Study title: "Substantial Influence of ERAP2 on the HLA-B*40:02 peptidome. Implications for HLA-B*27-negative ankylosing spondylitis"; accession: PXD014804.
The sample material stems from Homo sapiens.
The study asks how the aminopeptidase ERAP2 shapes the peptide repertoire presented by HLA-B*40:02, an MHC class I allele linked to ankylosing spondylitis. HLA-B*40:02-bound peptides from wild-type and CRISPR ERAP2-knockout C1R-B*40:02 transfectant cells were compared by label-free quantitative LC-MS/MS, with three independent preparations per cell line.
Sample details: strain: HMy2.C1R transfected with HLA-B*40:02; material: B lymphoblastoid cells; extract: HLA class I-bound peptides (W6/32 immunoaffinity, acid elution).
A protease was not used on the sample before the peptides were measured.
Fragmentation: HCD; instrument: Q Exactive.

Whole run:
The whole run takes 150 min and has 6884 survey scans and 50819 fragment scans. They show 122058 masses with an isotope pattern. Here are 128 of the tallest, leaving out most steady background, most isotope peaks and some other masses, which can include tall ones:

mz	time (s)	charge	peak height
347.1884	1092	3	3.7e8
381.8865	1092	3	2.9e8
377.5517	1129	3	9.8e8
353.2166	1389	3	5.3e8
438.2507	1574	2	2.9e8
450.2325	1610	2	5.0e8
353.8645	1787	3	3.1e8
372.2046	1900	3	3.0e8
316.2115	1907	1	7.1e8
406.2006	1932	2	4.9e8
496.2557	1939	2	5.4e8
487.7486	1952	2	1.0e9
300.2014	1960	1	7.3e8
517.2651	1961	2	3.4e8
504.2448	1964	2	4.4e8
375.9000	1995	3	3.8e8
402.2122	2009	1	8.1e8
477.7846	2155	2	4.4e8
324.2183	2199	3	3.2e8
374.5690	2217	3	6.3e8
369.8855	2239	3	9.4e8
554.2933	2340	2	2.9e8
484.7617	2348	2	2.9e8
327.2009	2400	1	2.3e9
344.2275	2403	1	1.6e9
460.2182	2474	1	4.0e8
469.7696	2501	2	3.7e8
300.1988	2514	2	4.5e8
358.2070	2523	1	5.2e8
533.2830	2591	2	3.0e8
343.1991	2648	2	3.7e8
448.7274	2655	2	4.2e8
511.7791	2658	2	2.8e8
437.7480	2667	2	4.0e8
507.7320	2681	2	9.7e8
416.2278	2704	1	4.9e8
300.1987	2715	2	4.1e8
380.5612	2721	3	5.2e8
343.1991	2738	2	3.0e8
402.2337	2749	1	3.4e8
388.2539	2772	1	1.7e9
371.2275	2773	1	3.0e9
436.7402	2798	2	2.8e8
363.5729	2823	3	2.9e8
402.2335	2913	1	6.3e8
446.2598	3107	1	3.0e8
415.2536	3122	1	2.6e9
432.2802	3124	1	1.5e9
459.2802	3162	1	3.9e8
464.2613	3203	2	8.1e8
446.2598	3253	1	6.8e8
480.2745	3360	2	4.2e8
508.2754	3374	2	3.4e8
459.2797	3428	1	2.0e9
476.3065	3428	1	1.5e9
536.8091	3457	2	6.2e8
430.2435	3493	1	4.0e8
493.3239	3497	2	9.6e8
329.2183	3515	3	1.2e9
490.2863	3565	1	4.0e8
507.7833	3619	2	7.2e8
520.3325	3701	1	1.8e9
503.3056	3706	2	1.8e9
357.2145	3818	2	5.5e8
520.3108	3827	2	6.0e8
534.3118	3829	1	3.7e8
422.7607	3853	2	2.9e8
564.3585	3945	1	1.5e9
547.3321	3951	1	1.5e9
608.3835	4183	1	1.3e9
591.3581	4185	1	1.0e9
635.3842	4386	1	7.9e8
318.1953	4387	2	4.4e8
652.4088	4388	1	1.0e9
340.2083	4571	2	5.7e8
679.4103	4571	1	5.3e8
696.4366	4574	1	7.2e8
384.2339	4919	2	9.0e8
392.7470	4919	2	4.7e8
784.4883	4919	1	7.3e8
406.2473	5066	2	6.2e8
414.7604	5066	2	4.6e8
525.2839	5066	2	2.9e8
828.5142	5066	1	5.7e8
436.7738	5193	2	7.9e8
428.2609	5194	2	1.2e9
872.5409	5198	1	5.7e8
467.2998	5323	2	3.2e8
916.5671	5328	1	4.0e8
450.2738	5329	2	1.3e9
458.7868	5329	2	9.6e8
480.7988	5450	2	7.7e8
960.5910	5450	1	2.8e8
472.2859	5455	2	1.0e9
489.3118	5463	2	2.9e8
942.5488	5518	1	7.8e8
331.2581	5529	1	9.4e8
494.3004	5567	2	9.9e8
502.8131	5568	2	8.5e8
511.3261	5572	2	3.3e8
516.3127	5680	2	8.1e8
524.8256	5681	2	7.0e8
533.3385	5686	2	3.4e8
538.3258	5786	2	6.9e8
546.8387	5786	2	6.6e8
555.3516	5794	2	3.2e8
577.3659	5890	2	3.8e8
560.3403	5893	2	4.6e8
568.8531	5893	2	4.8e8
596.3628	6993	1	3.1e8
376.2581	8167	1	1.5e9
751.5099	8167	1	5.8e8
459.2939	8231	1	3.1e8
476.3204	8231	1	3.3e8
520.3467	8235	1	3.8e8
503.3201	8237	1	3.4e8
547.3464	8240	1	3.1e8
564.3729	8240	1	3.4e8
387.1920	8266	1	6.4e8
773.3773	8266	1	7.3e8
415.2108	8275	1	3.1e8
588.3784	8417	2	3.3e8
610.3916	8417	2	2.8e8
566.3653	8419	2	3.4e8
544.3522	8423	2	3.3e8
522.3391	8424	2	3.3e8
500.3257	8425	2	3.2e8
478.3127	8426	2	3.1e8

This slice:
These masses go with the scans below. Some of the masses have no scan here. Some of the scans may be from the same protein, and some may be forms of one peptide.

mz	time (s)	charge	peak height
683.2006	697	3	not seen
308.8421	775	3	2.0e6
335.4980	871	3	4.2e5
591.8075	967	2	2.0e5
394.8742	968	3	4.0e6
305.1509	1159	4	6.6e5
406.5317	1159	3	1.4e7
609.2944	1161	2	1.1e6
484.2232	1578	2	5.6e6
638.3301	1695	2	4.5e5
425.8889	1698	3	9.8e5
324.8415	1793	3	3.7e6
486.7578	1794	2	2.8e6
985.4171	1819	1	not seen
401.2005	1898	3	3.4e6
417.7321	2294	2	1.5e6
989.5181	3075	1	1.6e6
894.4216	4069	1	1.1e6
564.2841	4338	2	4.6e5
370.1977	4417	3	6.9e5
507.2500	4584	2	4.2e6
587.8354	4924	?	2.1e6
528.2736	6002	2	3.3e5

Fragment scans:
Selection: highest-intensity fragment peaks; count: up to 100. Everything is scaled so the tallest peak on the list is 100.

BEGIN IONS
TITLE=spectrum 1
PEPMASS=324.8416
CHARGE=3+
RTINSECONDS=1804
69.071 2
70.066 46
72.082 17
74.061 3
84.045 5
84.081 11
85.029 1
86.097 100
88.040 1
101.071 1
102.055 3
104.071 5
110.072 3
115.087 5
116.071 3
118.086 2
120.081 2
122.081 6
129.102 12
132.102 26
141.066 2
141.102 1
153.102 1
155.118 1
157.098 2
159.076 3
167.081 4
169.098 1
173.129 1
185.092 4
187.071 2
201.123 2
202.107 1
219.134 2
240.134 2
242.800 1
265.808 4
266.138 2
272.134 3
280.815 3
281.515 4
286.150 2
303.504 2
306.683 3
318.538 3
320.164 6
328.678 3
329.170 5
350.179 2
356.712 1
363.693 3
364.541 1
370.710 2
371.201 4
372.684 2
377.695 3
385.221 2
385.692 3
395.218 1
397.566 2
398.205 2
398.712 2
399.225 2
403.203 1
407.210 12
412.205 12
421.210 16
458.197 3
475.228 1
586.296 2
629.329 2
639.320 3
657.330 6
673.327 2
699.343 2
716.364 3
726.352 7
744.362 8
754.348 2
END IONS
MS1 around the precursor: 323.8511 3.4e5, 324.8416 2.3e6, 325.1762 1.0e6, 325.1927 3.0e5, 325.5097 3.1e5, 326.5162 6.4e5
Fragment annotation: y(1)+ 132.102 | y(2)+ 219.134 | b(2)+ 187.071 | b(4)+ 458.197 | b(5)+ 586.296 | b(6)+ 657.330 | b(6)++ 329.170 | b(7)++ 377.695 | b(8)++ 421.210 | y(2)-H2O+ 201.123 | b(6)-H2O+ 639.320 | b(6)-H2O++ 320.164 | b(8)-H2O++ 412.205 | a(2)+ 159.076 | AP-CO internal 141.102 | PS-CO internal 157.098 | PS-H2O internal 167.081 | AP internal 169.098 | PS internal 185.092 | RD internal 272.134 | ER internal 286.150 | immonium P 70.066 | immonium E-H2O 84.045 | immonium K-NH3 84.081 | immonium L/I 86.097 | immonium D 88.040 | immonium E 102.055
Candidate peptides: {"GERDKAPSL": 0.99}
From: Tubulin epsilon and delta complex protein 2 (TEDC2, Q7L2K0)

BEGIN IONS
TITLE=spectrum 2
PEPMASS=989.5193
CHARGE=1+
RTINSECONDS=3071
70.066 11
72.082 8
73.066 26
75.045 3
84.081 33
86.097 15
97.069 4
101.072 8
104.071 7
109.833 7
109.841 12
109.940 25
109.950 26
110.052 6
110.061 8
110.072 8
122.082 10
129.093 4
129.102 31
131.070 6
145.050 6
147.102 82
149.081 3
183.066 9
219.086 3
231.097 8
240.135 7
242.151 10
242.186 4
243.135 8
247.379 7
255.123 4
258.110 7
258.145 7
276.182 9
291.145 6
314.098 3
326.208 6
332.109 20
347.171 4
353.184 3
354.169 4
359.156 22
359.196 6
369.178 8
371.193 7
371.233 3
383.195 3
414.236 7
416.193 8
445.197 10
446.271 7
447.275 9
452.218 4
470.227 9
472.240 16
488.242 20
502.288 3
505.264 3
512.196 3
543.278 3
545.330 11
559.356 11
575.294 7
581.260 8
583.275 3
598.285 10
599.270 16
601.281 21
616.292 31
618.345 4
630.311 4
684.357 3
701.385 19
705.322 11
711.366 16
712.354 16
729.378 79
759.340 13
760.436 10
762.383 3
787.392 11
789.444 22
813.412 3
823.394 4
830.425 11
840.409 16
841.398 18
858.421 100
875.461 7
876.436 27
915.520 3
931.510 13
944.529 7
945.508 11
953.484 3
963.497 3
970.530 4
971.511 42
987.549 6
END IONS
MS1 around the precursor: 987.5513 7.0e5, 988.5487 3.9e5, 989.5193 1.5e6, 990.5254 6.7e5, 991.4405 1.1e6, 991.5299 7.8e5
Fragment annotation: y(4)+ 502.288 | b(2)+ 258.145 | b(3)+ 359.196 | b(4)+ 488.242 | b(5)+ 616.292 | b(6)+ 729.378 | b(7)+ 858.421 | y(2)-H2O+ 243.135 | b(4)-H2O+ 470.227 | b(5)-H2O+ 598.285 | b(5)-NH3+ 599.270 | b(6)-H2O+ 711.366 | b(6)-NH3+ 712.354 | b(7)-H2O+ 840.409 | b(7)-NH3+ 841.398 | a(6)+ 701.385 | a(7)+ 830.425 | precursor-H2O+ 971.511 | EQL-H2O internal 353.184 | TEQ internal 359.156 | EQL internal 371.193 | TEQL internal 472.240 | immonium K-NH3 84.081 | immonium L/I 86.097 | immonium Q 101.072
Candidate peptides: {"KETEQLEI": 0.99}
From: Condensin complex subunit 3 (NCAPG, Q9BPX3)

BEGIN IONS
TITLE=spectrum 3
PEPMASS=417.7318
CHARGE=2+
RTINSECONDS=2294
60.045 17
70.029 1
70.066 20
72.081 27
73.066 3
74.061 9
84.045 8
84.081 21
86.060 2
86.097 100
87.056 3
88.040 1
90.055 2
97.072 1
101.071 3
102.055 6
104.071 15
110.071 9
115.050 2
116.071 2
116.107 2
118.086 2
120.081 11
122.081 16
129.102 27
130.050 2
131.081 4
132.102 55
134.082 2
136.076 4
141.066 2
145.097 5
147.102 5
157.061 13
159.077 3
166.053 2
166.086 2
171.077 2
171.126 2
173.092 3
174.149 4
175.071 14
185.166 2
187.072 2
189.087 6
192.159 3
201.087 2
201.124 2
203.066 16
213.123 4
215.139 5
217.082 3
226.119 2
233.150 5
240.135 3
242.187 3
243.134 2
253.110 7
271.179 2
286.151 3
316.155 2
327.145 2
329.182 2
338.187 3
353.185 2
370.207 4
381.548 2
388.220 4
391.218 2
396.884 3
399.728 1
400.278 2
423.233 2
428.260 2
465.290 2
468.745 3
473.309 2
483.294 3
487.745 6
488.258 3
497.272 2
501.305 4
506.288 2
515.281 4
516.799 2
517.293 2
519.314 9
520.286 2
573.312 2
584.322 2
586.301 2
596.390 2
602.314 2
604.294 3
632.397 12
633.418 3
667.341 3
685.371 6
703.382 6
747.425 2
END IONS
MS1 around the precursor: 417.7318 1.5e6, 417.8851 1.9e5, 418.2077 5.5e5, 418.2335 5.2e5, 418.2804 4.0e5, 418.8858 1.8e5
Fragment annotation: y(1)+ 132.102 | y(2)+ 233.150 | y(4)+ 391.218 | y(5)+ 519.314 | y(6)+ 632.397 | y(7)+ 747.425 | b(2)+ 203.066 | b(5)+ 515.281 | b(6)+ 602.314 | y(2)-H2O+ 215.139 | y(5)-H2O+ 501.305 | b(5)-H2O+ 497.272 | a(1)+ 60.045 | a(2)+ 175.071 | AS-CO internal 131.081 | AS-H2O internal 141.066 | AS internal 159.077 | ST-H2O internal 171.077 | ST internal 189.087 | LK internal 242.187 | KAST internal 388.220 | immonium T 74.061 | immonium K-NH3 84.081 | immonium L/I 86.097 | immonium D 88.040
Candidate peptides: {"SDLKASTL": 0.99}
From: Histone-lysine N-methyltransferase, H3 lysine-36 specific (NSD1, Q96L73)

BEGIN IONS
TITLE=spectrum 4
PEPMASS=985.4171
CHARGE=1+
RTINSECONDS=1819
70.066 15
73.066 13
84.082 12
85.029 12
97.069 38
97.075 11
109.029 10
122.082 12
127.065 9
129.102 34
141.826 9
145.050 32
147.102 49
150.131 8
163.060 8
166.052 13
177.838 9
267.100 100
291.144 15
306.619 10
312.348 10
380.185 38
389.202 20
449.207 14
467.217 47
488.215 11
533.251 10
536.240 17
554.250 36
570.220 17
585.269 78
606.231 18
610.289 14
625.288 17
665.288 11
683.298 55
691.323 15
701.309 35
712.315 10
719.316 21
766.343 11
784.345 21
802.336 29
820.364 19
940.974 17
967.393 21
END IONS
Fragment annotation: y(1)+ 166.052 | y(2)+ 267.100 | y(3)+ 380.185 | y(4)+ 467.217 | y(5)+ 554.250 | y(6)+ 625.288 | y(7)+ 712.315 | b(7)+ 606.231 | b(8)+ 719.316 | b(9)+ 820.364 | y(4)-H2O+ 449.207 | y(5)-H2O+ 536.240 | b(8)-H2O+ 701.309 | a(8)+ 691.323 | precursor-H2O+ 967.393 | SSLT internal 389.202
Candidate peptides: {"GESSASSLTM[Oxidation]": 0.99}
From: S-adenosyl-L-methionine-dependent tRNA 4-demethylwyosine synthase TYW1 (TYW1, Q9NV66)

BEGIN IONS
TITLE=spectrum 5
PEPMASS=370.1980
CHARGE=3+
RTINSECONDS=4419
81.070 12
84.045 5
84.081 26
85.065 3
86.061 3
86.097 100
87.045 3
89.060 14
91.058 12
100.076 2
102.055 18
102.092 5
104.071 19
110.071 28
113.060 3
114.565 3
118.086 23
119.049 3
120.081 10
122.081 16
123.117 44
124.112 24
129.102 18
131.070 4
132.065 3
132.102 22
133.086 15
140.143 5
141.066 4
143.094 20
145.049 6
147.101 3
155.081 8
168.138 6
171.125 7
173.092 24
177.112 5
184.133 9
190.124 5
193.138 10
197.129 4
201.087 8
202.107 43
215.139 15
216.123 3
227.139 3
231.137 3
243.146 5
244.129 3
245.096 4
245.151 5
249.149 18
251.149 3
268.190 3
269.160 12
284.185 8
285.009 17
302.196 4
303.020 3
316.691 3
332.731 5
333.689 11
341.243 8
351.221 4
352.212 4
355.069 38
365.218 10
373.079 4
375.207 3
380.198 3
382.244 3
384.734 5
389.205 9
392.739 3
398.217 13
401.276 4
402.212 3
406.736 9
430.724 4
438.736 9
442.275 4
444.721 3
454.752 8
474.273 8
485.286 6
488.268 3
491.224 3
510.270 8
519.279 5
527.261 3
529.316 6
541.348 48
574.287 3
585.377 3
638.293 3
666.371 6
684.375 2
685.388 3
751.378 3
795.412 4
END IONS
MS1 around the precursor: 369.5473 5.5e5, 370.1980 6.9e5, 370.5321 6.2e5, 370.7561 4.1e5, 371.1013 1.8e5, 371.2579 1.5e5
Fragment annotation: y(1)+ 132.102 | y(2)+ 269.160 | y(3)+ 382.244 | y(4)+ 529.316 | y(5)+ 666.371 | y(5)++ 333.689 | y(6)+ 795.412 | y(7)++ 454.752 | y(8)++ 519.279 | b(2)+ 201.087 | y(2)-H2O+ 251.149 | y(6)-H2O++ 389.205 | y(8)-H2O++ 510.270 | a(2)+ 173.092 | HFI internal 398.217 | IEHF internal 527.261 | immonium E-H2O 84.045 | immonium L/I 86.097 | immonium E 102.055 | immonium H 110.071 | immonium F 120.081
Candidate peptides: {"AEIEHFIHI": 0.65, "AEIEHFIHL": 0.30}
From: Sodium/potassium-transporting ATPase subunit alpha-1 (ATP1A1, P05023) (or a close relative)

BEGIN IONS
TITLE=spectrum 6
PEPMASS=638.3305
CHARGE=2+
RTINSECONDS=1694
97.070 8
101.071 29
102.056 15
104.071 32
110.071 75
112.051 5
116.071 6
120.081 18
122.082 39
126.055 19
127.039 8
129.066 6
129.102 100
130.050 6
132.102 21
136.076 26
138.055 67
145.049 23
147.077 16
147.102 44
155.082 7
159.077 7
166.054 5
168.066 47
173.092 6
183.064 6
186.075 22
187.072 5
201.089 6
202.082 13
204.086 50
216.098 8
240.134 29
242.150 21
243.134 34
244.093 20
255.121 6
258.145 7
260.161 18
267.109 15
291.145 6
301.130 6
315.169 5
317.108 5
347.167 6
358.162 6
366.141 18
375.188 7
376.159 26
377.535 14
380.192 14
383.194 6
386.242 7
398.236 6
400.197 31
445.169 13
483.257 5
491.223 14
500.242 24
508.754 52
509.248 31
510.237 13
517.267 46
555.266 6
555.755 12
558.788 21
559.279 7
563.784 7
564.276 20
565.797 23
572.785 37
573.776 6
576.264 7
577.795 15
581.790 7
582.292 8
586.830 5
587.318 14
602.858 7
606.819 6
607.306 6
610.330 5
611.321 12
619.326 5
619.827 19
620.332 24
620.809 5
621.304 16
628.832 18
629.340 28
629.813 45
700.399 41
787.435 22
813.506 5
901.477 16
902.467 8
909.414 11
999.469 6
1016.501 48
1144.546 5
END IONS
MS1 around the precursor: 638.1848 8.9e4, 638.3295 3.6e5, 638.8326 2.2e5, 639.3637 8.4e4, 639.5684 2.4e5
Fragment annotation: y(1)+ 132.102 | y(2)+ 260.161 | y(3)+ 375.188 | y(5)+ 576.264 | b(2)+ 258.145 | b(3)+ 386.242 | b(5)+ 587.318 | b(6)+ 700.399 | b(7)+ 787.435 | b(8)+ 901.477 | b(9)+ 1016.501 | b(9)++ 508.754 | b(10)++ 572.785 | y(2)-H2O+ 242.150 | y(2)-NH3+ 243.134 | y(3)-NH3+ 358.162 | b(2)-H2O+ 240.134 | b(9)-NH3+ 999.469 | b(9)-NH3++ 500.242 | b(10)-H2O++ 563.784 | b(10)-NH3++ 564.276 | precursor-NH3++ 629.813 | SNI internal 315.169 | SND internal 317.108 | SNDQ internal 445.169 | immonium Q 101.071 | immonium E 102.056
Candidate peptides: {"KEKSNISNDQL": 0.99}
From: Fanconi anemia group D2 protein (FANCD2, Q9BXW9)

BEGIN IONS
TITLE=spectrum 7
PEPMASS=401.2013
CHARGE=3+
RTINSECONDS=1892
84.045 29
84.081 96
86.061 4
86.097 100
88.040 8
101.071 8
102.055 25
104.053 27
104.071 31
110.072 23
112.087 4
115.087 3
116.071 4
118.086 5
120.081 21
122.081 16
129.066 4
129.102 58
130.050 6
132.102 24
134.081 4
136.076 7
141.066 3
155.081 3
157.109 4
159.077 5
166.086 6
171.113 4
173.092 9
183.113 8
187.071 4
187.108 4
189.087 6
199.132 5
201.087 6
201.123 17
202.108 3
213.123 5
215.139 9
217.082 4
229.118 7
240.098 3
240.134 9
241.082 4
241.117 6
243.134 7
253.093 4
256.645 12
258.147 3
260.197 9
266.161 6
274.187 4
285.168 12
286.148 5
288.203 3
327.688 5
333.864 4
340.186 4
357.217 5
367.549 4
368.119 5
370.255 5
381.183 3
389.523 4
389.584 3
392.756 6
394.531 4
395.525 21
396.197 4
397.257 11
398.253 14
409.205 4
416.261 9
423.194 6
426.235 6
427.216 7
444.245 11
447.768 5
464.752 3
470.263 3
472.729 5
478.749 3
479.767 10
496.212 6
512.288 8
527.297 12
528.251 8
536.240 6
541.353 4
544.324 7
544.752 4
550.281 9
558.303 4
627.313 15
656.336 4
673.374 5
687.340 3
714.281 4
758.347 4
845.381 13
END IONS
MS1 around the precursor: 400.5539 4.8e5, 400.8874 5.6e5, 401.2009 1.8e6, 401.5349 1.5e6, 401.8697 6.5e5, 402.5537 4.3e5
Fragment annotation: y(1)+ 132.102 | y(2)+ 260.197 | y(3)+ 397.257 | y(3)++ 199.132 | y(4)+ 512.288 | y(4)++ 256.645 | y(5)+ 627.313 | y(6)+ 758.347 | y(7)+ 845.381 | y(7)++ 423.194 | y(8)++ 472.729 | b(2)+ 258.147 | b(3)+ 357.217 | b(4)+ 444.245 | y(9)-H2O++ 528.251 | b(2)-H2O+ 240.134 | b(2)-NH3+ 241.117 | b(3)-NH3+ 340.186 | b(4)-H2O+ 426.235 | b(4)-NH3+ 427.216 | precursor-NH3+++ 395.525 | DDH internal 368.119 | DDHK internal 496.212 | immonium E-H2O 84.045 | immonium K-NH3 84.081 | immonium L/I 86.097 | immonium D 88.040 | immonium E 102.055 | immonium M 104.053 | immonium H 110.072
Candidate peptides: {"KEVSMDDHKL": 0.99}
From: Sodium/potassium-transporting ATPase subunit alpha-1 (ATP1A1, P05023)

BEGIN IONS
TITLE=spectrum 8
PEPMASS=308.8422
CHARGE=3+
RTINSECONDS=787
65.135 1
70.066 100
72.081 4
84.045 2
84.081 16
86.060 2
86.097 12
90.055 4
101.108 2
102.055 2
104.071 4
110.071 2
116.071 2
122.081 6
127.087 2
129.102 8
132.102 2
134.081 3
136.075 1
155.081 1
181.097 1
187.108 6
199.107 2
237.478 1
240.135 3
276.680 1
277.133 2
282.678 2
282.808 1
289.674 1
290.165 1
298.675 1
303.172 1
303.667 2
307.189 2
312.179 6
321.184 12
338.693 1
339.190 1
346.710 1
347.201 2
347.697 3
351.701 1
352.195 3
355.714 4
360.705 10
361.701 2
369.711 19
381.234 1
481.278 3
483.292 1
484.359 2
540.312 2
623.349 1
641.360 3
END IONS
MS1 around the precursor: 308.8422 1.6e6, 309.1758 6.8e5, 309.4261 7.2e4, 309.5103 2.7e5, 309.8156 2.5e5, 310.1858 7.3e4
Fragment annotation: y(1)+ 90.055 | y(2)+ 187.108 | b(5)+ 540.312 | b(6)+ 641.360 | b(6)++ 321.184 | b(7)++ 369.711 | b(2)-H2O+ 240.135 | b(6)-H2O+ 623.349 | b(6)-H2O++ 312.179 | b(7)-H2O++ 360.705 | a(1)+ 101.108 | precursor-NH3+++ 303.172 | PT-H2O internal 181.097 | PT internal 199.107 | immonium P 70.066 | immonium E-H2O 84.045 | immonium K-NH3 84.081 | immonium E 102.055
Candidate peptides: {"KEGKPTPPA": 0.95}
From: Transcription factor SPT20 homolog-like 1 (SUPT20HL1, Q3ZLR7)

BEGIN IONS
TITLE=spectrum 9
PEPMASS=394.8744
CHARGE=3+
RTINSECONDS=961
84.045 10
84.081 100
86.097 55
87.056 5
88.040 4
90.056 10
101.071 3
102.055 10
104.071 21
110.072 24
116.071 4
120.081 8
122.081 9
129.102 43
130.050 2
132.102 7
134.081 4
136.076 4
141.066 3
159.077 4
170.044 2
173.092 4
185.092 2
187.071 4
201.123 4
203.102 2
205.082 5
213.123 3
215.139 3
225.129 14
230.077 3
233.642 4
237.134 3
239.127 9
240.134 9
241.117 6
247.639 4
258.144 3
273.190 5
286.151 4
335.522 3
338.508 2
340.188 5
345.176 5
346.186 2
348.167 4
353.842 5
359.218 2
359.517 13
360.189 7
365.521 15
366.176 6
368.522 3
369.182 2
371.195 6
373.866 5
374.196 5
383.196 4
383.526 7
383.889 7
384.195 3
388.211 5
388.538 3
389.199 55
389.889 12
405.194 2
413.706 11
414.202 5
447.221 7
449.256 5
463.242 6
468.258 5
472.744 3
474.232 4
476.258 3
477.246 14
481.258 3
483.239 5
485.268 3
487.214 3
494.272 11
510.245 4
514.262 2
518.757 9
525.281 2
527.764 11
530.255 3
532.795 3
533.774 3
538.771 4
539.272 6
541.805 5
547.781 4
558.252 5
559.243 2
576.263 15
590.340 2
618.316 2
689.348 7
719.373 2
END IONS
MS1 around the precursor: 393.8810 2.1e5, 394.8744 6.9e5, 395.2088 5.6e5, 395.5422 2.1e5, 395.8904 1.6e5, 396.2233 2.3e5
Fragment annotation: y(1)+ 90.056 | y(2)+ 205.082 | y(4)+ 447.221 | y(5)+ 576.263 | y(6)+ 689.348 | y(6)++ 345.176 | y(7)++ 413.706 | y(8)++ 463.242 | y(9)++ 527.764 | b(2)+ 258.144 | b(4)+ 494.272 | b(4)++ 247.639 | y(2)-H2O+ 187.071 | y(5)-H2O+ 558.252 | y(5)-NH3+ 559.243 | y(7)-NH3++ 405.194 | y(9)-H2O++ 518.757 | b(2)-H2O+ 240.134 | b(2)-NH3+ 241.117 | b(3)-NH3+ 340.188 | b(4)-H2O+ 476.258 | b(4)-NH3+ 477.246 | b(4)-NH3++ 239.127 | b(6)-NH3+ 719.373 | b(6)-NH3++ 360.189 | b(8)-NH3++ 481.258 | b(9)-NH3++ 538.771 | precursor-NH3+++ 389.199 | EVH-H2O internal 348.167 | EVH internal 366.176 | EKND internal 487.214 | immonium E-H2O 84.045 | immonium K-NH3 84.081 | immonium L/I 86.097 | immonium N 87.056 | immonium D 88.040 | immonium E 102.055 | immonium H 110.072
Candidate peptides: {"KEVHIEKNDA": 0.99}
From: Condensin complex subunit 3 (NCAPG, Q9BPX3)

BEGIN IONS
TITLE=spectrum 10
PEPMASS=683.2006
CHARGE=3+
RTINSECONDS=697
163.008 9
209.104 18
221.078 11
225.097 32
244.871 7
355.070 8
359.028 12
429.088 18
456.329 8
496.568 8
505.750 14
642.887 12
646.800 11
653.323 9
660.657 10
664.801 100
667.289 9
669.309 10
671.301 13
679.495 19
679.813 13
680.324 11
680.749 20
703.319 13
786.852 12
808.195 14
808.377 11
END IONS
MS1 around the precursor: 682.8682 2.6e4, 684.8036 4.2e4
Fragment annotation: no assignments
Candidate peptides: none found

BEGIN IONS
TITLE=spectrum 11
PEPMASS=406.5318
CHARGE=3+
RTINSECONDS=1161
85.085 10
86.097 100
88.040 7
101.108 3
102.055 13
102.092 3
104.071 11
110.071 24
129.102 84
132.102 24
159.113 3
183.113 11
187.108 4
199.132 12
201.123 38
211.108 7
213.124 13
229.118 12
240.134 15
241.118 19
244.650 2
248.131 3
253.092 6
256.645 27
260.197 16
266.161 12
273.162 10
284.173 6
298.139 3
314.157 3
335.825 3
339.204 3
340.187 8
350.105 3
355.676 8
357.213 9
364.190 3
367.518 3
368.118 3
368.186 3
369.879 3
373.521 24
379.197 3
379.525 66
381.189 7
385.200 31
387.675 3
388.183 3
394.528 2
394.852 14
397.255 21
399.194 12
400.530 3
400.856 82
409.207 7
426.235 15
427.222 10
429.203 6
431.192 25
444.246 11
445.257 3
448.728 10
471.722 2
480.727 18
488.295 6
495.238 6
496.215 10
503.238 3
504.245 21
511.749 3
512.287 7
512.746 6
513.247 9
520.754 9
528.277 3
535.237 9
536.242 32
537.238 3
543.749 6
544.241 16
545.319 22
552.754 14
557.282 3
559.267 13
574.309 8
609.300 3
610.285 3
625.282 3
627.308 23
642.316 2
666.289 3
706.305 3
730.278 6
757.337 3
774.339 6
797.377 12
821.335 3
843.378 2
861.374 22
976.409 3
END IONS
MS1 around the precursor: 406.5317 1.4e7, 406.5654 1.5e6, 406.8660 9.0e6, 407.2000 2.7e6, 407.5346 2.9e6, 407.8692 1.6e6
Against scan 7, the neutral mass is about 15.99 Da heavier. Shared peaks include that scan's b(4)+, y(1)+, y(2)+, y(3)+, y(3)++, y(4)+, y(4)++ and y(5)+. Moved by the same mass, divided by the ion's charge: scan 7's y(6)+ to 774.339, y(7)+ to 861.374, y(7)++ to 431.192, y(8)++ to 480.727.
Fragment annotation: y(1)+ 132.102 | y(2)+ 260.197 | y(3)+ 397.255 | y(3)++ 199.132 | y(4)+ 512.287 | y(4)++ 256.645 | y(5)+ 627.308 | y(5)++ 314.157 | y(6)+ 774.339 | y(6)++ 387.675 | y(7)+ 861.374 | y(7)++ 431.192 | y(8)++ 480.727 | b(3)+ 357.213 | b(4)+ 444.246 | b(6)+ 706.305 | b(7)+ 821.335 | b(9)++ 543.749 | y(4)-NH3++ 248.131 | y(5)-H2O+ 609.300 | y(5)-NH3+ 610.285 | y(6)-CH4SO++ 355.676 | y(7)-CH4SO+ 797.377 | y(7)-CH4SO++ 399.194 | y(8)-CH4SO++ 448.728 | y(8)-H2O++ 471.722 | y(9)-H2O++ 536.242 | b(2)-H2O+ 240.134 | b(2)-NH3+ 241.118 | b(3)-H2O+ 339.204 | b(3)-NH3+ 340.187 | b(4)-H2O+ 426.235 | b(4)-NH3+ 427.222 | b(7)-CH4SO+ 757.337 | b(9)-NH3++ 535.237 | a(1)+ 101.108 | precursor-CH4SO+++ 385.200 | precursor-H2O+++ 400.530 | precursor-NH3+++ 400.856 | VS-CO internal 159.113 | VS internal 187.108 | EV-CO internal 201.123 | EV-H2O internal 211.108 | EV internal 229.118 | DH internal 253.092 | HK internal 266.161 | DDH internal 368.118 | DHK internal 381.189 | DDHK internal 496.215 | immonium L/I 86.097 | immonium D 88.040 | immonium E 102.055 | immonium H 110.071
Candidate peptides: {"KEVSM[Oxidation]DDHKL": 0.99}
From: Sodium/potassium-transporting ATPase subunit alpha-1 (ATP1A1, P05023)

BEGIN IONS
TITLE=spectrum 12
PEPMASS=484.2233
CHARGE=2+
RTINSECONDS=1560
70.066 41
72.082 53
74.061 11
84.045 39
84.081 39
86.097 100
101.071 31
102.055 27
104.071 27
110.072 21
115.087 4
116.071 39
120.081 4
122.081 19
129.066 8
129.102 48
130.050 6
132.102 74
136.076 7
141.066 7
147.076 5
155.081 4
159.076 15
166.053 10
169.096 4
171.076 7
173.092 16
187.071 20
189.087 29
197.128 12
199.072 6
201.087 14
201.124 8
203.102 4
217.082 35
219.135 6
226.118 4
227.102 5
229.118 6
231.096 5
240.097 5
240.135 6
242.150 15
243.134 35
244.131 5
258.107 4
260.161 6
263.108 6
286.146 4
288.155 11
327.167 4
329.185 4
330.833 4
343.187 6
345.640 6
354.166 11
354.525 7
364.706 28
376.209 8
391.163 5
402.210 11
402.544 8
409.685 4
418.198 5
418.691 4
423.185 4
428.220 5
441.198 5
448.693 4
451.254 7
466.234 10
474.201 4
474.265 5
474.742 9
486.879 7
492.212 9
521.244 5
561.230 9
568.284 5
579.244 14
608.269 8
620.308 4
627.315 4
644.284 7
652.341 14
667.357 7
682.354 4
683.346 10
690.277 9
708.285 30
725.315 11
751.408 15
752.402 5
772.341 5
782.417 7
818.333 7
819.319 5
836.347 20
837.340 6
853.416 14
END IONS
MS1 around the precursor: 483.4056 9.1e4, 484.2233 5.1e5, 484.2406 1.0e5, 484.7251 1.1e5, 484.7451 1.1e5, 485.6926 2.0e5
Fragment annotation: y(1)+ 132.102 | y(2)+ 260.161 | b(2)+ 244.131 | b(3)+ 391.163 | b(4)+ 492.212 | b(5)+ 579.244 | b(6)+ 708.285 | b(7)+ 836.347 | y(2)-H2O+ 242.150 | y(2)-NH3+ 243.134 | b(2)-H2O+ 226.118 | b(2)-NH3+ 227.102 | b(3)-CH4SO+ 327.167 | b(4)-H2O+ 474.201 | b(5)-H2O+ 561.230 | b(6)-CH4SO+ 644.284 | b(6)-H2O+ 690.277 | b(6)-H2O++ 345.640 | b(7)-H2O+ 818.333 | b(7)-NH3+ 819.319 | immonium T 74.061 | immonium E-H2O 84.045 | immonium K-NH3 84.081 | immonium L/I 86.097 | immonium Q 101.071 | immonium E 102.055
Candidate peptides: {"KDM[Oxidation]TSEQL": 0.99}
From: Sodium/potassium-transporting ATPase subunit alpha-1 (ATP1A1, P05023) (or a close relative)

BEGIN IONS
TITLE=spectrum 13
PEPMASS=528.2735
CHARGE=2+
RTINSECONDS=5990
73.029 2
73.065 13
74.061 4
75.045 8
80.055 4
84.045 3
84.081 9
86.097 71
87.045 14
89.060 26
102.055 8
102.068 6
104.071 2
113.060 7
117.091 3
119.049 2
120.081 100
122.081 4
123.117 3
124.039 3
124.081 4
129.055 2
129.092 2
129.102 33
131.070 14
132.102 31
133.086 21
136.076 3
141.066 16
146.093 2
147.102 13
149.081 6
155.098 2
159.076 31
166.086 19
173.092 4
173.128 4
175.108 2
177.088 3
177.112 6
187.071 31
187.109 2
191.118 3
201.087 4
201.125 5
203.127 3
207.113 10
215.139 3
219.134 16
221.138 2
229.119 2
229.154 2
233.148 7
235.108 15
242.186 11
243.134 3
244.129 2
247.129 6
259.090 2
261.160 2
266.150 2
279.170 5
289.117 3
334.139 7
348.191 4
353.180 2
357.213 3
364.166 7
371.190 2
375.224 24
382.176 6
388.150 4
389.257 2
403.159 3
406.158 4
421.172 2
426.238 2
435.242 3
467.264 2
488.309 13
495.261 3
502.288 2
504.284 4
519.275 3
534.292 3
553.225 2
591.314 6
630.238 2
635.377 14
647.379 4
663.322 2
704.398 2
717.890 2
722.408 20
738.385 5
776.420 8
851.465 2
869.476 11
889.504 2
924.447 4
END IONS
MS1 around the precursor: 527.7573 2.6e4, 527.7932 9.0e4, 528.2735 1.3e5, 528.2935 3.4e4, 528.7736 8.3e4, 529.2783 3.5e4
Fragment annotation: y(1)+ 132.102 | y(2)+ 247.129 | y(3)+ 375.224 | y(4)+ 488.309 | y(5)+ 635.377 | y(6)+ 722.408 | y(7)+ 869.476 | y(7)++ 435.242 | b(2)+ 187.071 | b(3)+ 334.139 | b(4)+ 421.172 | b(8)+ 924.447 | y(2)-H2O+ 229.119 | y(3)-H2O+ 357.213 | y(6)-H2O+ 704.398 | y(7)-H2O+ 851.465 | y(7)-H2O++ 426.238 | b(4)-H2O+ 403.159 | a(2)+ 159.076 | FS-CO internal 207.113 | FS internal 235.108 | LK internal 242.186 | KD internal 244.129 | FL internal 261.160 | SFL internal 348.191 | FSF-H2O internal 364.166 | FSF internal 382.176 | FLK internal 389.257 | FSFL internal 495.261 | FLKD internal 504.284 | immonium E-H2O 84.045 | immonium K-NH3 84.081 | immonium L/I 86.097 | immonium E 102.055 | immonium F 120.081
Candidate peptides: {"GEFSFLKDL": 0.99}
From: Chromatin assembly factor 1 subunit A (CHAF1A, Q13111)
Likely co-fragmented peptide: KEYLIELF [z=2] - y(1)+ 166.086 | y(2)+ 279.170 | b(4)+ 534.292 | b(5)+ 647.379 | b(6)+ 776.420 | b(7)+ 889.504

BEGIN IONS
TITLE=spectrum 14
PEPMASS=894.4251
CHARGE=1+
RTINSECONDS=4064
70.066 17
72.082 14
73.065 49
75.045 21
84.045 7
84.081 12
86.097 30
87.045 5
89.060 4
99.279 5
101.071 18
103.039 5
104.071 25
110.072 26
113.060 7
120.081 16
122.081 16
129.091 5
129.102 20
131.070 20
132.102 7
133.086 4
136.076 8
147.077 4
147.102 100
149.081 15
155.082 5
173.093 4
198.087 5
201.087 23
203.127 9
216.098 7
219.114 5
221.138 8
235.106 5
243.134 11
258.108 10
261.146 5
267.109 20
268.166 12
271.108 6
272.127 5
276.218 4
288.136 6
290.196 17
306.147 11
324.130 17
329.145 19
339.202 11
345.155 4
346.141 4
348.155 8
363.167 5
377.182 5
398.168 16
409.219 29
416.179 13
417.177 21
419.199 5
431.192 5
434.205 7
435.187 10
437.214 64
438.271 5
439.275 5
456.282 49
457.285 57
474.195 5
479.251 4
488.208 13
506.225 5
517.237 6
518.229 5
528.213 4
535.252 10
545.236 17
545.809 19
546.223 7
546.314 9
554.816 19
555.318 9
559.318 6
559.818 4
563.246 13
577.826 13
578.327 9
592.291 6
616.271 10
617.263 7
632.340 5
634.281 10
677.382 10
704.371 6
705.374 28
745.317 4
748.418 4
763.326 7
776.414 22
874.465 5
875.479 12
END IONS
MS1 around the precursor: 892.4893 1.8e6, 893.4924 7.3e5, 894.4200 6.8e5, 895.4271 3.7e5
Fragment annotation: y(1)+ 132.102 | y(2)+ 261.146 | y(4)+ 479.251 | b(2)+ 201.087 | b(3)+ 329.145 | b(4)+ 416.179 | b(5)+ 563.246 | b(6)+ 634.281 | b(7)+ 763.326 | y(2)-H2O+ 243.134 | b(4)-H2O+ 398.168 | b(5)-H2O+ 545.236 | b(5)-NH3+ 546.223 | b(6)-H2O+ 616.271 | b(6)-NH3+ 617.263 | b(7)-H2O+ 745.317 | a(2)+ 173.093 | a(5)+ 535.252 | immonium E-H2O 84.045 | immonium L/I 86.097 | immonium Q 101.071 | immonium F 120.081
Candidate peptides: {"AEQSFAEL": 0.99}
From: Mitochondrial inner membrane protein OXA1L (OXA1L, Q15070)

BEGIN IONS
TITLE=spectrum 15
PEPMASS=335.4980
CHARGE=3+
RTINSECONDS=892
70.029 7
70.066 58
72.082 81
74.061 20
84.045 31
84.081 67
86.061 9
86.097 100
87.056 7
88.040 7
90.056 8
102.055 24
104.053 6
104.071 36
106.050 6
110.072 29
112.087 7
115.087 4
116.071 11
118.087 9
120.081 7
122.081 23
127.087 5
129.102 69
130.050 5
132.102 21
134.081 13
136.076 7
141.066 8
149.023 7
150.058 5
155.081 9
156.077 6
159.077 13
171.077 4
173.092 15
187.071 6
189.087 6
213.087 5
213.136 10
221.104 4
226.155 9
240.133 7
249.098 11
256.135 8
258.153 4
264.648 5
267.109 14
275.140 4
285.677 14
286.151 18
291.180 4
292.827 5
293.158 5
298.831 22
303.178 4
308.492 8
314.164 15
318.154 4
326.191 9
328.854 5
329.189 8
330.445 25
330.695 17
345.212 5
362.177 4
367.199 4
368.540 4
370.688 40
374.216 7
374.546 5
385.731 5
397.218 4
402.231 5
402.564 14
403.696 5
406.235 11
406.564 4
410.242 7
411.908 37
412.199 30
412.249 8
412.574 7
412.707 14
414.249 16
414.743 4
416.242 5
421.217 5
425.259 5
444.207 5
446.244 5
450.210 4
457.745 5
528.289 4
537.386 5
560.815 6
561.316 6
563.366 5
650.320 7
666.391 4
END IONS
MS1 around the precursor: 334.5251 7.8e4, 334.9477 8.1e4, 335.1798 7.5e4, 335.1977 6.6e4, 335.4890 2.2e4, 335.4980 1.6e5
Fragment annotation: y(1)+ 118.087 | b(2)+ 286.151 | b(3)+ 414.249 | b(4)+ 528.289 | b(4)++ 264.648 | b(6)++ 370.688 | b(7)++ 444.207 | b(3)-NH3+ 397.218 | b(4)-NH3++ 256.135 | b(6)-NH3++ 362.177 | precursor-CH4SO+++ 314.164 | immonium P 70.066 | immonium V 72.082 | immonium E-H2O 84.045 | immonium K-NH3 84.081 | immonium N 87.056 | immonium D 88.040 | immonium E 102.055 | immonium M 104.053 | immonium R-NH3 112.087
Candidate peptides: {"REKNPDM[Oxidation]V": 0.95}
From: Eukaryotic translation initiation factor 2 subunit 2 (EIF2S2, P20042)

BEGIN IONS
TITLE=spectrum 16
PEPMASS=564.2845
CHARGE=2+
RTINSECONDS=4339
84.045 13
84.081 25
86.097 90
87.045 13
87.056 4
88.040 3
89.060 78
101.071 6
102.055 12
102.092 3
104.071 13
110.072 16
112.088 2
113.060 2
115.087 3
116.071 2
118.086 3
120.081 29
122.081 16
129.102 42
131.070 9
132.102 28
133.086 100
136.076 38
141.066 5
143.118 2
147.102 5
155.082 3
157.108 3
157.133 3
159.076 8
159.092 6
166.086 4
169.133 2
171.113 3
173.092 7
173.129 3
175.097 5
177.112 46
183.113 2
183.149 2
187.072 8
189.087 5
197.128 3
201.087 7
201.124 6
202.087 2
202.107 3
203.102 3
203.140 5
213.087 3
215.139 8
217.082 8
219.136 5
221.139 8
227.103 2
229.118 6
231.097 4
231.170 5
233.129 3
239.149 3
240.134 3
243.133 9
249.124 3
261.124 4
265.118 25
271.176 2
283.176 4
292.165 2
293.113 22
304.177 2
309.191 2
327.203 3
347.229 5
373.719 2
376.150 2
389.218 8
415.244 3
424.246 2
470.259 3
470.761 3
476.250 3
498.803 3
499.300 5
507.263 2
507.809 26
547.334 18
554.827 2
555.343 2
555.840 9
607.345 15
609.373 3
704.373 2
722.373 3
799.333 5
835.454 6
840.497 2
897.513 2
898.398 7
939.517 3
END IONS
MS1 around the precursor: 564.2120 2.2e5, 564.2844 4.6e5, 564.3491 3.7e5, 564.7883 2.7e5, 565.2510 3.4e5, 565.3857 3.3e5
Fragment annotation: y(1)+ 132.102 | y(2)+ 219.136 | y(3)+ 347.229 | y(5)+ 607.345 | y(5)++ 304.177 | y(6)+ 722.373 | y(7)+ 835.454 | b(2)+ 293.113 | y(2)-H2O+ 201.124 | a(2)+ 265.118 | DPY internal 376.150 | PYK internal 389.218 | PYKS internal 476.250 | immonium E-H2O 84.045 | immonium K-NH3 84.081 | immonium L/I 86.097 | immonium D 88.040 | immonium E 102.055 | immonium Y 136.076
Candidate peptides: {"YELDPYKSL": 0.99}
From: Box C/D snoRNA protein 1 (ZNHIT6, Q9NWK9)

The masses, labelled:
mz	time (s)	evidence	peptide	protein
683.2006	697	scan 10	unknown	-
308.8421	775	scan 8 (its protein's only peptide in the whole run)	KEGKPTPPA	SUPT20HL1 (rests on one peptide)
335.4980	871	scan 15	REKNPDM[Oxidation]V	EIF2S2
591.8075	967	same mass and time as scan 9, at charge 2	KEVHIEKNDA	NCAPG
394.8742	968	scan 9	KEVHIEKNDA	NCAPG
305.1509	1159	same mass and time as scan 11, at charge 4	KEVSM[Oxidation]DDHKL	ATP1A1
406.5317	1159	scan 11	KEVSM[Oxidation]DDHKL	ATP1A1
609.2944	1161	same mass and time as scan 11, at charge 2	KEVSM[Oxidation]DDHKL	ATP1A1
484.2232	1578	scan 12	KDM[Oxidation]TSEQL	ATP1A1 (or a close relative)
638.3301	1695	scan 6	KEKSNISNDQL	FANCD2
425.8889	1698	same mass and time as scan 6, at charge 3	KEKSNISNDQL	FANCD2
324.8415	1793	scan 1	GERDKAPSL	TEDC2
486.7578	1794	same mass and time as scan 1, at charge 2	GERDKAPSL	TEDC2
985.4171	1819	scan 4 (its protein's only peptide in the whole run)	GESSASSLTM[Oxidation]	TYW1 (rests on one peptide)
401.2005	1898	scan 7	KEVSMDDHKL	ATP1A1
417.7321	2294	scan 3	SDLKASTL	NSD1
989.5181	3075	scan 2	KETEQLEI	NCAPG
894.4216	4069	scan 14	AEQSFAEL	OXA1L
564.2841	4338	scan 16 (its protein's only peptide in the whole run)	YELDPYKSL	ZNHIT6 (rests on one peptide)
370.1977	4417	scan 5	AEIEHFIHI (I or L uncertain)	ATP1A1 (or a close relative)
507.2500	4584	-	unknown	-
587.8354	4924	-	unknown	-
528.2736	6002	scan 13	GEFSFLKDL	CHAF1A

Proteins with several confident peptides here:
- Scans 2 and 9: 2 peptides of Condensin complex subunit 3 (NCAPG, Q9BPX3). These scans cover residues 537-554 of its 1015 residues.
- Scans 5, 7, 11 and 12: 3 peptides of Sodium/potassium-transporting ATPase subunit alpha-1 (ATP1A1, P05023). These scans cover residues 37-46, 286-294 and 671-678 of its 1023 residues. 2 of the peptides could also come from a close relative.